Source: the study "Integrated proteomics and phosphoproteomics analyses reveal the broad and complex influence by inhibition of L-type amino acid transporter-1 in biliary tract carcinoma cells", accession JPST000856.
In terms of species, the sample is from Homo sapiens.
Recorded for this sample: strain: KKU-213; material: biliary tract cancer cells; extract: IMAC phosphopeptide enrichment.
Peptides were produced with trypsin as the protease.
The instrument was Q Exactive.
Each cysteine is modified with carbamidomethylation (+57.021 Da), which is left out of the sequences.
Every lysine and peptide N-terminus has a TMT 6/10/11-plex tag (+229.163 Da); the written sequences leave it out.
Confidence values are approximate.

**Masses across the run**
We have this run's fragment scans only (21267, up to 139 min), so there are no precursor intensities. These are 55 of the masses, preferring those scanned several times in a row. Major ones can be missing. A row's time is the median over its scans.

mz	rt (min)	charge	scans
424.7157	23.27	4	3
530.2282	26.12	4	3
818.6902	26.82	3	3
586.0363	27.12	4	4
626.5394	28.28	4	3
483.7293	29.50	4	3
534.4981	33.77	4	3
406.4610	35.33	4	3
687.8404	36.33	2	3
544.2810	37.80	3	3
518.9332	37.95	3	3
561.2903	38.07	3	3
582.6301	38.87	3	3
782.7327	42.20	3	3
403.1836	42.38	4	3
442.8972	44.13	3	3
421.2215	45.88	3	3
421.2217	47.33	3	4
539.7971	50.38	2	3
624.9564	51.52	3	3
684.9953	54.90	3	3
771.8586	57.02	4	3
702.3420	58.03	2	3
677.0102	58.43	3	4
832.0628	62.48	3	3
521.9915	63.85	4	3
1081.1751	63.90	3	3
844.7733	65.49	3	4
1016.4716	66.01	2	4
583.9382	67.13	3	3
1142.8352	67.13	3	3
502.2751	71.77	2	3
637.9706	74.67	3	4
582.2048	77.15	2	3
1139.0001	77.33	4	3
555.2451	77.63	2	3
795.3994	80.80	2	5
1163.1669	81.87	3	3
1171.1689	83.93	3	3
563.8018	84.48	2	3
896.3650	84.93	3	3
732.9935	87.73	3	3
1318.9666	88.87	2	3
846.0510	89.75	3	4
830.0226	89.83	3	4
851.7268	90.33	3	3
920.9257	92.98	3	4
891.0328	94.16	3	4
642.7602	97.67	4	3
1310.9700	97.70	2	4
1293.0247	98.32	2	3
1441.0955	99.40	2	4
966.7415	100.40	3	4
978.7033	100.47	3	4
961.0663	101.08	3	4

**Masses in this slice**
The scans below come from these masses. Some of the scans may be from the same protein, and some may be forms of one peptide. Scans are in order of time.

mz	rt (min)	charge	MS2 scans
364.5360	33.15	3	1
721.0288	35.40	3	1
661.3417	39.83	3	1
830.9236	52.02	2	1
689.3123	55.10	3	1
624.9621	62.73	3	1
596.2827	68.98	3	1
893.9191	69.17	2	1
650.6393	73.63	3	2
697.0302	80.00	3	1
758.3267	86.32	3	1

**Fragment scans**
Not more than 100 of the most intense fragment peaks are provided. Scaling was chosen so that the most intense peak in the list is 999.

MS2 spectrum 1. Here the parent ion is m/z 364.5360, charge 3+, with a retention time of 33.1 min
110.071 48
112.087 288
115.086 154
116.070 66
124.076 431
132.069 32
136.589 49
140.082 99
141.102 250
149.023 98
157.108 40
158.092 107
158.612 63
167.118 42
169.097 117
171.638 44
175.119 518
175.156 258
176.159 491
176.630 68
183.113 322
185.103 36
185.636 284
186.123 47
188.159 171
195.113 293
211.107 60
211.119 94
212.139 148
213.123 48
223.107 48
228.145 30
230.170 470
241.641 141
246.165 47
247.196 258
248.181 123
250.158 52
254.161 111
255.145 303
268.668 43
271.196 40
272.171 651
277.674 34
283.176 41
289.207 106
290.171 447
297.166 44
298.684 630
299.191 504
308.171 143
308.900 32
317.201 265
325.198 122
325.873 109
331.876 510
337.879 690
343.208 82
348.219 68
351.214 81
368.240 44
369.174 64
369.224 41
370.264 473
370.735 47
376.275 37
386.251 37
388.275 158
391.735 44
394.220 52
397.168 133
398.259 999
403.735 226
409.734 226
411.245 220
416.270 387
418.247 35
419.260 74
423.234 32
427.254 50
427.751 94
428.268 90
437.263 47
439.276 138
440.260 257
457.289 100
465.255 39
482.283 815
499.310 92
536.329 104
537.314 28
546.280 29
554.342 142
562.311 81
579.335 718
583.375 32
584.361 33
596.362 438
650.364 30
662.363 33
Candidate sequences:
#1 S[Phospho]PAVRPR - 0.90
From: Microtubule-associated serine/threonine-protein kinase 1 (MAST1, Q9Y2H9)
Fragment assignments: 175.12 (y1 +R), 272.17 (y2 +P), 136.59 (y2++), 428.27 (y3 +R), 348.22 (y6++ +PAV), 397.17 (b1 +S[Phospho]), 157.11 (y1-H2O), 158.09 (y1-NH3), 254.16 (y2-H2O), 255.15 (y2-NH3), 411.25 (y3-NH3), 369.17 (a1), 331.88 (p-H3PO4+++), 112.09 (R-NH3 immonium), 230.17 (intact tag)

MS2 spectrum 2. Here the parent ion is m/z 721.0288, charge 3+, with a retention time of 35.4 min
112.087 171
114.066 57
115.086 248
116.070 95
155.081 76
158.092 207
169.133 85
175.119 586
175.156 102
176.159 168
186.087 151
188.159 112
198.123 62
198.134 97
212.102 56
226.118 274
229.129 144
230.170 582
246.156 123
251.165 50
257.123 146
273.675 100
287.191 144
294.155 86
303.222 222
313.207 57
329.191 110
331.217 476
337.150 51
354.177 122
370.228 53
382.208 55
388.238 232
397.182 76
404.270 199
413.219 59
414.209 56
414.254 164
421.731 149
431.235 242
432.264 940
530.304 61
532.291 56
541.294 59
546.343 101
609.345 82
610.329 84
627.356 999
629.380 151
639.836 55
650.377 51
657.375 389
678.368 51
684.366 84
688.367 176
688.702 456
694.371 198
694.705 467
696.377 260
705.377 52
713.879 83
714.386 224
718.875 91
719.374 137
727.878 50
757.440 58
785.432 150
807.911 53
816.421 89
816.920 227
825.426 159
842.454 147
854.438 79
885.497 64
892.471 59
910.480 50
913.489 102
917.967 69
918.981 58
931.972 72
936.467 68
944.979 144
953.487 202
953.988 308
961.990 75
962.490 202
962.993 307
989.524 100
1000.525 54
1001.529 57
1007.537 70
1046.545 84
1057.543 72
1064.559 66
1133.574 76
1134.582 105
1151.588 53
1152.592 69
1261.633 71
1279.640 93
Candidate sequences:
#1 TTPQQGASGPGRS[Phospho]PVGQAR - 0.50
#2 TTPQQGAS[Phospho]GPGRSPVGQAR - 0.45
From: Rho guanine nucleotide exchange factor 5 (ARHGEF5, Q12774)
Fragment assignments, taking the likeliest candidate: 175.12 (y1 +R), 246.16 (y2 +A), 431.24 (y4 +GQ), 530.30 (y5 +V), 627.36 (y6 +P), 331.22 (b1 +T), 432.26 (b2 +T), 657.38 (b4 +PQ), 785.43 (b5 +Q), 842.45 (b6 +G), 913.49 (b7 +A), 1000.53 (b8 +S), 1057.54 (b9 +G), 684.37 (b12++ +PGR), 158.09 (y1-NH3), 229.13 (y2-NH3), 414.21 (y4-NH3), 610.33 (y6-NH3), 696.38 (y7-H3PO4), 532.29 (y11-H3PO4++), 639.84 (y14-H3PO4++), 816.42 (y17-H3PO4++), 414.25 (b2-H2O), 825.43 (b6-NH3), 718.88 (b13-H3PO4++), 303.22 (a1), 404.27 (a2), 629.38 (a4), 757.44 (a5), 885.50 (a7), 688.37 (p-H3PO4+++), 155.08 (internal-GP), 186.09 (internal-QG), 198.12 (internal-PQ-CO), 212.10 (internal-GPG), 226.12 (internal-PQ), 257.12 (internal-QQ), 354.18 (internal-PQQ), 382.21 (internal-PVGQ), 112.09 (R-NH3 immonium), 230.17 (intact tag), 719.37 (b13-H3PO4++ isotope), 1001.53 (b8 isotope)

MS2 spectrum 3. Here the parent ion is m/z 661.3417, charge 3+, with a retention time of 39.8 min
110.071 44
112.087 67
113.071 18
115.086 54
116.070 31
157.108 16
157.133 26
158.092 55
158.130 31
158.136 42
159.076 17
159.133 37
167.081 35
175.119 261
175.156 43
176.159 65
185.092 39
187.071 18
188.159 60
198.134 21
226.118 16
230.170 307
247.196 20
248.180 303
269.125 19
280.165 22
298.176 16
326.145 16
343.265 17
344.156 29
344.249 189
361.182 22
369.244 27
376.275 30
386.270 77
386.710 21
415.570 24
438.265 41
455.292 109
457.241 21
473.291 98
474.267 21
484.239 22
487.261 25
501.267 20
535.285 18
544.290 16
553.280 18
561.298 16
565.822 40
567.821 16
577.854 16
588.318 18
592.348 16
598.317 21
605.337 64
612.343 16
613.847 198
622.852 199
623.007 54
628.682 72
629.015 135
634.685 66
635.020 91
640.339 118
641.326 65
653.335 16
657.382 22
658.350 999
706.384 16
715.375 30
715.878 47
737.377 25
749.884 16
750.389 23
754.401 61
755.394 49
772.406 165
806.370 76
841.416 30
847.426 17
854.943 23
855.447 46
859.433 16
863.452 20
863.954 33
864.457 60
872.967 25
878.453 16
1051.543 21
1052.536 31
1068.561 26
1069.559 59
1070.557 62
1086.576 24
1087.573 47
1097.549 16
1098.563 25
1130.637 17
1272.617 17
Candidate sequences:
#1 RS[Phospho]PSDKDPSLGER - 0.95
From: Exophilin-5 (EXPH5, Q8NEV8)
Fragment assignments: 175.12 (y1 +R), 361.18 (y3 +GE), 474.27 (y4 +L), 561.30 (y5 +S), 658.35 (y6 +P), 1130.64 (y8 +KD), 565.82 (y8++), 715.38 (y11++ +PSD), 386.27 (b1 +R), 157.11 (y1-H2O), 158.09 (y1-NH3), 344.16 (y3-NH3), 457.24 (y4-NH3), 640.34 (y6-H2O), 641.33 (y6-NH3), 749.88 (y12-H3PO4++), 455.29 (b2-H3PO4), 754.40 (b5-H3PO4), 613.85 (b7-H3PO4++), 628.68 (p-H3PO4+++), 280.17 (internal-PSL-H2O), 298.18 (internal-PSL), 484.24 (internal-PSLGE), 588.32 (internal-DKD), 772.41 (internal-PSDKD), 112.09 (R-NH3 immonium), 230.17 (intact tag), 629.02 (p-H3PO4+++ isotope), 715.88 (y11++ isotope), 750.39 (y12-H3PO4++ isotope)

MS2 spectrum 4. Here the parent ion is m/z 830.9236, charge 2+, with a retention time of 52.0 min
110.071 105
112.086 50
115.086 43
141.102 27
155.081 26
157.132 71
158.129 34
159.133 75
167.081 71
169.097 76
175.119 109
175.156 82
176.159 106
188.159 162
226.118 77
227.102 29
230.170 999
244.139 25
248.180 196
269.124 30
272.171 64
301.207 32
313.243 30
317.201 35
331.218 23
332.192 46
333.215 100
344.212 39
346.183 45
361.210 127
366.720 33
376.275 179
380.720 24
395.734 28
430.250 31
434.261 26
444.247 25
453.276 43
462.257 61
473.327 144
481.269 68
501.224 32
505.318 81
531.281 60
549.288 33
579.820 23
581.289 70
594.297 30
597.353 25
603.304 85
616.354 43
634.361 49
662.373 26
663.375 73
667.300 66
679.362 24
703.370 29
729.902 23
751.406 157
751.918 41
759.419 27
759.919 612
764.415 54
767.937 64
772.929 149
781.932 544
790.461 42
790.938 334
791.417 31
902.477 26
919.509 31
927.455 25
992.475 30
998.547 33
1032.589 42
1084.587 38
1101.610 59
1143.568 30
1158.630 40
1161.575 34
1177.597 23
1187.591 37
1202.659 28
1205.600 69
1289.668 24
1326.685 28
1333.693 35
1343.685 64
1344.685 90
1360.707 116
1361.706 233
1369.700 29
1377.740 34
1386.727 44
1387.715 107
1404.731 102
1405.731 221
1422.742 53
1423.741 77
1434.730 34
Candidate sequences:
#1 MTS[Phospho]IEREEK - 0.98
From: Nucleosome-remodeling factor subunit BPTF (BPTF, Q12830)
Fragment assignments: 376.28 (y1 +K), 505.32 (y2 +E), 634.36 (y3 +E), 790.46 (y4 +R), 395.73 (y4++), 919.51 (y5 +E), 1032.59 (y6 +I), 361.21 (b1 +M), 462.26 (b2 +T), 616.35 (y3-H2O), 902.48 (y5-NH3), 1101.61 (y7-H3PO4), 1202.66 (y8-H3PO4), 444.25 (b2-H2O), 531.28 (b3-H3PO4), 1187.59 (b8-H3PO4), 594.30 (b8-H3PO4++), 333.22 (a1), 434.26 (a2), 781.93 (p-H3PO4++), 112.09 (R-NH3 immonium), 230.17 (intact tag)

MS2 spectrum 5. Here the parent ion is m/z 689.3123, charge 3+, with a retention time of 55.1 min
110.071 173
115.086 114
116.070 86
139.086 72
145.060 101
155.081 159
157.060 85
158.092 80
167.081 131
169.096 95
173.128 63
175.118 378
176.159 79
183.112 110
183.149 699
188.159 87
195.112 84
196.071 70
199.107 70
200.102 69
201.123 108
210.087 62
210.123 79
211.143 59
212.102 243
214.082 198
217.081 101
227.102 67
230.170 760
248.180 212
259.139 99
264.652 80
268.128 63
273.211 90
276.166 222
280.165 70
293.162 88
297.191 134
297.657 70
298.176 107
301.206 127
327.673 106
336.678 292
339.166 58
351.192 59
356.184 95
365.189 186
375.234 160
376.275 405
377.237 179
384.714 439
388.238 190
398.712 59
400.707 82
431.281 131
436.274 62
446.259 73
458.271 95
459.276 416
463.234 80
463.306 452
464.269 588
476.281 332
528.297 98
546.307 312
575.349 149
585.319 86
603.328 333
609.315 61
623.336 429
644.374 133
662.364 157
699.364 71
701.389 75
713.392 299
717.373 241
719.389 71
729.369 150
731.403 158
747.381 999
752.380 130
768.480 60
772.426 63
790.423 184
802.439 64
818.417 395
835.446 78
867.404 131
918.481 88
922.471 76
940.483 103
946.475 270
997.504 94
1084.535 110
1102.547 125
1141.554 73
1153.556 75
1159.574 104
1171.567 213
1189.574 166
Candidate sequences:
#1 FSPSS[Phospho]PESAN[Deamidated]ECSK - 0.85
From: Exophilin-5 (EXPH5, Q8NEV8)
Fragment assignments: 376.28 (y1 +K), 463.31 (y2 +S), 623.34 (y3 +C), 752.38 (y4 +E), 867.40 (y5 +N[Deamidated]), 377.24 (b1 +F), 464.27 (b2 +S), 446.26 (b2-H2O), 717.37 (b5-H3PO4), 436.27 (a2), 230.17 (intact tag)

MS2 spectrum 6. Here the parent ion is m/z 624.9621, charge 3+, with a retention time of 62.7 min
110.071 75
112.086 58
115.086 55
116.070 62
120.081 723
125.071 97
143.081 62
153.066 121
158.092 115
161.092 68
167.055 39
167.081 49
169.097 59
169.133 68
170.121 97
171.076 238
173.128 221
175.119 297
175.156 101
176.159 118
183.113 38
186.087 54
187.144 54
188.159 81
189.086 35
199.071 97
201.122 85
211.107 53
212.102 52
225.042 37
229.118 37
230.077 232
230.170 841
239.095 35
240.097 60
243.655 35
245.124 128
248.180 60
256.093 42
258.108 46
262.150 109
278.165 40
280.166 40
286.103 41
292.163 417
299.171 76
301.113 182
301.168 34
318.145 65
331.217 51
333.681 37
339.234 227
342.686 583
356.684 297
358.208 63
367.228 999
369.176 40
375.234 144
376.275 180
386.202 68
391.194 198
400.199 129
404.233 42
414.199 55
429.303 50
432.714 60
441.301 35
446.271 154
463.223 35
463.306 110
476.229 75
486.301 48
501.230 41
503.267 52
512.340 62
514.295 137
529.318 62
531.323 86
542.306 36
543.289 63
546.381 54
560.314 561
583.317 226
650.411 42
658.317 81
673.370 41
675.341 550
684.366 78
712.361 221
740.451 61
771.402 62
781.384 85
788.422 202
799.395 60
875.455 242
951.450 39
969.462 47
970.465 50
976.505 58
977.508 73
Candidate sequences:
#1 HFS[Phospho]ESTSIDNALSR - 0.95
From: Exophilin-5 (EXPH5, Q8NEV8)
Fragment assignments: 175.12 (y1 +R), 262.15 (y2 +S), 375.23 (y3 +L), 446.27 (y4 +A), 560.31 (y5 +N), 675.34 (y6 +D), 788.42 (y7 +I), 875.46 (y8 +S), 976.51 (y9 +T), 367.23 (b1 +H), 514.30 (b2 +F), 158.09 (y1-NH3), 245.12 (y2-NH3), 358.21 (y3-NH3), 542.31 (y5-H2O), 543.29 (y5-NH3), 658.32 (y6-NH3), 771.40 (y7-NH3), 386.20 (y7-NH3++), 583.32 (b3-H3PO4), 292.16 (b3-H3PO4++), 712.36 (b4-H3PO4), 356.68 (b4-H3PO4++), 799.40 (b5-H3PO4), 400.20 (b5-H3PO4++), 339.23 (a1), 486.30 (a2), 161.09 (internal-ST-CO), 171.08 (internal-ST-H2O), 173.13 (internal-SI-CO), 183.11 (internal-SI-H2O), 186.09 (internal-NA), 189.09 (internal-ST), 201.12 (internal-SI), 229.12 (internal-ID), 230.08 (internal-DN), 299.17 (internal-NAL), 301.11 (internal-DNA), 414.20 (internal-IDNA), 110.07 (H immonium), 112.09 (R-NH3 immonium), 120.08 (F immonium), 230.17 (intact tag)

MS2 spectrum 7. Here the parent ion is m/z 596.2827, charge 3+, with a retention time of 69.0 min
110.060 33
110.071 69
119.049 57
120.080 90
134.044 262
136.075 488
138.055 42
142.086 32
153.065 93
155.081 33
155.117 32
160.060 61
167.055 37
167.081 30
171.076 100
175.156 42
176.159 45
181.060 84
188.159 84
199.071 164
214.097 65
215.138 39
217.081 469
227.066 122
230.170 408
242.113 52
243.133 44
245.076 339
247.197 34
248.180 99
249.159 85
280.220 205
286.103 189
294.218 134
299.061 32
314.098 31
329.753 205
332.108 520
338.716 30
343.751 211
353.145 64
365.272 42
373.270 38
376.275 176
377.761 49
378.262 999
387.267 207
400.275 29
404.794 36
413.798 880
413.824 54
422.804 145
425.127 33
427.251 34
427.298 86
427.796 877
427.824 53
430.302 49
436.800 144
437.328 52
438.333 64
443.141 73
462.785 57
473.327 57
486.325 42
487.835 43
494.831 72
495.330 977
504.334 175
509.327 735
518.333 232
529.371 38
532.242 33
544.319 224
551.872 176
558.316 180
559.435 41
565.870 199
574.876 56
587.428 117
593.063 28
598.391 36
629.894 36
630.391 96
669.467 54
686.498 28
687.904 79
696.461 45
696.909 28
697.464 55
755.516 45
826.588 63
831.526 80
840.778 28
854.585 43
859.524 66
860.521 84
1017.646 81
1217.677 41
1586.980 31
Candidate sequences:
#1 KVS[Phospho]VYLEDT[Phospho]D - 0.99
From: Myelin protein zero-like protein 2 (MPZL2, O60487)
Fragment assignments: 134.04 (y1 +D), 587.43 (b1 +K), 294.22 (b1++), 686.50 (b2 +V), 343.75 (b2++), 427.25 (b3++ +S[Phospho]), 558.32 (b5++ +VY), 217.08 (y2-H3PO4), 332.11 (y3-H3PO4), 669.47 (b2-NH3), 755.52 (b3-H3PO4), 378.26 (b3-H3PO4++), 854.59 (b4-H3PO4), 427.80 (b4-H3PO4++), 1017.65 (b5-H3PO4), 509.33 (b5-H3PO4++), 565.87 (b6-H3PO4++), 630.39 (b7-H3PO4++), 687.90 (b8-H3PO4++), 559.44 (a1), 215.14 (internal-LE-CO), 227.07 (internal-ED-H2O), 243.13 (internal-LE), 245.08 (internal-ED), 136.08 (Y immonium), 230.17 (intact tag)

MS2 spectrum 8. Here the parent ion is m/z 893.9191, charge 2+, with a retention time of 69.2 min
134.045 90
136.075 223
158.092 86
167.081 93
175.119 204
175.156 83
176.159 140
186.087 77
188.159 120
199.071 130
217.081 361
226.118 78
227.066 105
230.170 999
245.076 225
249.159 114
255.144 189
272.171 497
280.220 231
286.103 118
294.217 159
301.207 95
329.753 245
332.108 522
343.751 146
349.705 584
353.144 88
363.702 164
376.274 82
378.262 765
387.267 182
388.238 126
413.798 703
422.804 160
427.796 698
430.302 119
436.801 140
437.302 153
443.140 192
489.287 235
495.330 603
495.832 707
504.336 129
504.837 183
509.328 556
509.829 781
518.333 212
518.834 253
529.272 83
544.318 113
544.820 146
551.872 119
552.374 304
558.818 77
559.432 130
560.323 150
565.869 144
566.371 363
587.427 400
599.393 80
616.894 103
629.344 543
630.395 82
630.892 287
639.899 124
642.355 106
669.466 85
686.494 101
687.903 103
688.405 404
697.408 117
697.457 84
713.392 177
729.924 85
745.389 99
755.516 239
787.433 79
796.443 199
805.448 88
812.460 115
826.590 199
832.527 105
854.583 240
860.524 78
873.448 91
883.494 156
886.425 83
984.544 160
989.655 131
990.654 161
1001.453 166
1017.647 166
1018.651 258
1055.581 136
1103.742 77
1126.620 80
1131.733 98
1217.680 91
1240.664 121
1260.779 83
Same neutral mass as scan 7, in a different charge state and at about the same time. Shared peaks include scan 7's b1, b2 and y1.
Candidate sequences:
#1 KVS[Phospho]VYLEDT[Phospho]D - 0.99
From: Myelin protein zero-like protein 2 (MPZL2, O60487)
Fragment assignments: 134.05 (y1 +D), 587.43 (b1 +K), 686.49 (b2 +V), 217.08 (y2-H3PO4), 332.11 (y3-H3PO4), 669.47 (b2-NH3), 755.52 (b3-H3PO4), 854.58 (b4-H3PO4), 1017.65 (b5-H3PO4), 509.33 (b5-H3PO4++), 565.87 (b6-H3PO4++), 630.40 (b7-H3PO4++), 687.90 (b8-H3PO4++), 559.43 (a1), 136.08 (Y immonium), 230.17 (intact tag)

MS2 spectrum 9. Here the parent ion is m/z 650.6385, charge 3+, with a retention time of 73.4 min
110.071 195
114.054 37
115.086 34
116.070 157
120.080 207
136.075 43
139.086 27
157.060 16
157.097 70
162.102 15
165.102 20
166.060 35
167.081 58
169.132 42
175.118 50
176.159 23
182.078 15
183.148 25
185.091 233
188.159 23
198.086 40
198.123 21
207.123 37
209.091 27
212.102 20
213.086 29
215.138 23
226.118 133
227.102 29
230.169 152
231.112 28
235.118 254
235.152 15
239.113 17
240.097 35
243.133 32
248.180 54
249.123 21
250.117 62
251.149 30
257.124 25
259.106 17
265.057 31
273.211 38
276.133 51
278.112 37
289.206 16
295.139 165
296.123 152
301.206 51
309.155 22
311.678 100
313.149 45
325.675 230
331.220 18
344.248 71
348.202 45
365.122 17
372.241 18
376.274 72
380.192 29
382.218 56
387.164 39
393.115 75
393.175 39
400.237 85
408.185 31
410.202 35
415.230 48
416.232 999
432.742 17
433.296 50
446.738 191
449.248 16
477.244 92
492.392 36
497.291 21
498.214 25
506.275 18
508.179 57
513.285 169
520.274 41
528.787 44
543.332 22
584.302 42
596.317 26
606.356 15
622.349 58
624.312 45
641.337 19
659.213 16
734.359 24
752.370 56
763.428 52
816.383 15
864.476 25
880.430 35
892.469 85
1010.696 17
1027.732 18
Candidate sequences:
#1 ADPHLEFQQFPQS[Phospho]P - 0.99
From: Proton-coupled folate transporter (SLC46A1, Q96NT5)
Fragment assignments: 116.07 (y1 +P), 508.18 (y4 +PQS[Phospho]), 301.21 (b1 +A), 416.23 (b2 +D), 513.29 (b3 +P), 325.68 (b4++ +H), 763.43 (b5 +L), 382.22 (b5++), 892.47 (b6 +E), 446.74 (b6++), 520.27 (b7++ +F), 584.30 (b8++ +Q), 185.09 (y2-H3PO4), 265.06 (y2-H2O), 313.15 (y3-H3PO4), 393.12 (y3-H2O), 410.20 (y4-H3PO4), 273.21 (a1), 864.48 (a6), 198.12 (internal-PQ-CO), 207.12 (internal-PH-CO), 213.09 (internal-DP), 215.14 (internal-LE-CO), 226.12 (internal-PQ), 235.12 (internal-PH), 243.13 (internal-LE), 251.15 (internal-HL), 257.12 (internal-QQ), 276.13 (internal-FQ), 348.20 (internal-PHL), 380.19 (internal-HLE), 477.24 (internal-PHLE), 624.31 (internal-PHLEF), 752.37 (internal-PHLEFQ), 110.07 (H immonium), 120.08 (F immonium), 230.17 (intact tag)

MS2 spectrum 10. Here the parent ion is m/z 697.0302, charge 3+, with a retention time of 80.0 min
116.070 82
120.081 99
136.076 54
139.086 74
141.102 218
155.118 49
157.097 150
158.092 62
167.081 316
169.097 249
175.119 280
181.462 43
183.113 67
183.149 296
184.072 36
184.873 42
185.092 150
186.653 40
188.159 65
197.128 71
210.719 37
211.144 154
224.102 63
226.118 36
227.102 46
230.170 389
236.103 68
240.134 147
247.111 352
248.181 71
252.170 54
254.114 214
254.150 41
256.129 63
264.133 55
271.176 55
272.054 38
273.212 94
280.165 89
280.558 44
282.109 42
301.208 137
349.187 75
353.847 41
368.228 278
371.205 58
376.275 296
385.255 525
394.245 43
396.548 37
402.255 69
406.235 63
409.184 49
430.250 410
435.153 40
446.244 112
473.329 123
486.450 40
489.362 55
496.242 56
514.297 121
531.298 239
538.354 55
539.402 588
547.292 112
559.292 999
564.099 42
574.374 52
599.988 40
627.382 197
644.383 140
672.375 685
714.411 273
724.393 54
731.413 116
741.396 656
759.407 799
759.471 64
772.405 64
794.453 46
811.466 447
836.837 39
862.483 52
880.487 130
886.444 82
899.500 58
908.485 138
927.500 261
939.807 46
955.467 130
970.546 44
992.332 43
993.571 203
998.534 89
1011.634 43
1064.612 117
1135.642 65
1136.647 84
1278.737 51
Candidate sequences:
#1 AEELSPAALS[Phospho]PSLEPIR - 0.99
From: Rho guanine nucleotide exchange factor 5 (ARHGEF5, Q12774)
Fragment assignments: 175.12 (y1 +R), 385.26 (y3 +PI), 514.30 (y4 +E), 627.38 (y5 +L), 714.41 (y6 +S), 811.47 (y7 +P), 406.24 (y7++), 301.21 (b1 +A), 430.25 (b2 +E), 559.29 (b3 +E), 672.38 (b4 +L), 759.41 (b5 +S), 927.50 (b7 +PA), 998.53 (b8 +A), 158.09 (y1-NH3), 271.18 (y2-NH3), 368.23 (y3-NH3), 880.49 (y8-H3PO4), 993.57 (y9-H3PO4), 1064.61 (y10-H3PO4), 1135.64 (y11-H3PO4), 741.40 (b5-H2O), 273.21 (a1), 402.26 (a2), 531.30 (a3), 644.38 (a4), 731.41 (a5), 899.50 (a7), 970.55 (a8), 141.10 (internal-PA-CO), 157.10 (internal-SP-CO), 167.08 (internal-SP-H2O), 169.10 (internal-PA), 183.15 (internal-PI-CO), 185.09 (internal-SP), 211.14 (internal-PI), 227.10 (internal-EP), 240.13 (internal-PAA), 256.13 (internal-SPA), 230.17 (intact tag), 1136.65 (y11-H3PO4 isotope)

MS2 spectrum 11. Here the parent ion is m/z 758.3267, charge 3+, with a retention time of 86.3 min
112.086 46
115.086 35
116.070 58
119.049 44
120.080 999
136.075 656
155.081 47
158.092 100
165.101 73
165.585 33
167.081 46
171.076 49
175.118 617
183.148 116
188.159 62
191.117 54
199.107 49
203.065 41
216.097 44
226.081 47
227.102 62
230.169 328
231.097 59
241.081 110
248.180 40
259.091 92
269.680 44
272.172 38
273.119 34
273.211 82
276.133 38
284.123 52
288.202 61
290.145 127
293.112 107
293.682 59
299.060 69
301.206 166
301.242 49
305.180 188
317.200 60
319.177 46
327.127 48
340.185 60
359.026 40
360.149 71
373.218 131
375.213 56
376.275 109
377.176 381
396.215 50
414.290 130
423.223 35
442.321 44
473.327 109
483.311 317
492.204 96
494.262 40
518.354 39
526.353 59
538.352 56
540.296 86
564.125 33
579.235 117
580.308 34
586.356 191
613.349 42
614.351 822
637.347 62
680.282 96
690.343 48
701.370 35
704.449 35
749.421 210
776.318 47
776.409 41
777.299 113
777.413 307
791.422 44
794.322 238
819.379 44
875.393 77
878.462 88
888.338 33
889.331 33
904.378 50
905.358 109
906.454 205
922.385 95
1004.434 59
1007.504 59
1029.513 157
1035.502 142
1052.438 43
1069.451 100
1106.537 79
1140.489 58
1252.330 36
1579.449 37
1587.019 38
Candidate sequences:
#1 ALS[Phospho]MYEEAFQNTSDSDR - 0.99
From: Nuclear pore complex protein Nup98-Nup96 (NUP98, P52948)
Fragment assignments: 175.12 (y1 +R), 290.15 (y2 +D), 377.18 (y3 +S), 492.20 (y4 +D), 579.24 (y5 +S), 680.28 (y6 +T), 794.32 (y7 +N), 922.39 (y8 +Q), 1069.45 (y9 +F), 1140.49 (y10 +A), 301.21 (b1 +A), 414.29 (b2 +L), 875.39 (b5 +S[Phospho]MY), 1004.43 (b6 +E), 158.09 (y1-NH3), 273.12 (y2-NH3), 360.15 (y3-NH3), 776.32 (y7-H2O), 777.30 (y7-NH3), 904.38 (y8-H2O), 905.36 (y8-NH3), 483.31 (b3-H3PO4), 614.35 (b4-H3PO4), 777.41 (b5-H3PO4), 906.45 (b6-H3PO4), 1035.50 (b7-H3PO4), 1106.54 (b8-H3PO4), 273.21 (a1), 203.07 (internal-SD), 216.10 (internal-NT), 231.10 (internal-EE-CO), 241.08 (internal-EE-H2O), 259.09 (internal-EE), 276.13 (internal-FQ), 293.11 (internal-YE), 112.09 (R-NH3 immonium), 120.08 (F immonium), 136.08 (Y immonium), 230.17 (intact tag)

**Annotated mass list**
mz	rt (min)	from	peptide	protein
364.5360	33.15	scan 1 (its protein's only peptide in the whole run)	S[Phospho]PAVRPR	MAST1 (rests on one peptide)
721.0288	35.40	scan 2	TTPQQGASGPGRS[Phospho]PVGQAR (site uncertain)	ARHGEF5
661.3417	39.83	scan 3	RS[Phospho]PSDKDPSLGER	EXPH5
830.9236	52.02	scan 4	MTS[Phospho]IEREEK	BPTF
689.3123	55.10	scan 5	FSPSS[Phospho]PESAN[Deamidated]ECSK	EXPH5
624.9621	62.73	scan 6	HFS[Phospho]ESTSIDNALSR	EXPH5
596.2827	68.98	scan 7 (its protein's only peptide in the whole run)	KVS[Phospho]VYLEDT[Phospho]D	MPZL2 (rests on one peptide)
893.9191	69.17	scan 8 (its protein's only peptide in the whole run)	KVS[Phospho]VYLEDT[Phospho]D	MPZL2 (rests on one peptide)
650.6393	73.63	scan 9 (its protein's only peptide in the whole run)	ADPHLEFQQFPQS[Phospho]P	SLC46A1 (rests on one peptide)
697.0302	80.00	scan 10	AEELSPAALS[Phospho]PSLEPIR	ARHGEF5
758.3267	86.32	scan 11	ALS[Phospho]MYEEAFQNTSDSDR	NUP98

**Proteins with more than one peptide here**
- Scans 2 and 10: 2 peptides of Rho guanine nucleotide exchange factor 5 (ARHGEF5, Q12774). These scans cover residues 441-457 and 971-989 of its 1597 residues.
- Scans 3, 5 and 6: 3 peptides of Exophilin-5 (EXPH5, Q8NEV8). These scans cover residues 909-921, 1070-1083 and 1819-1832 of its 1989 residues.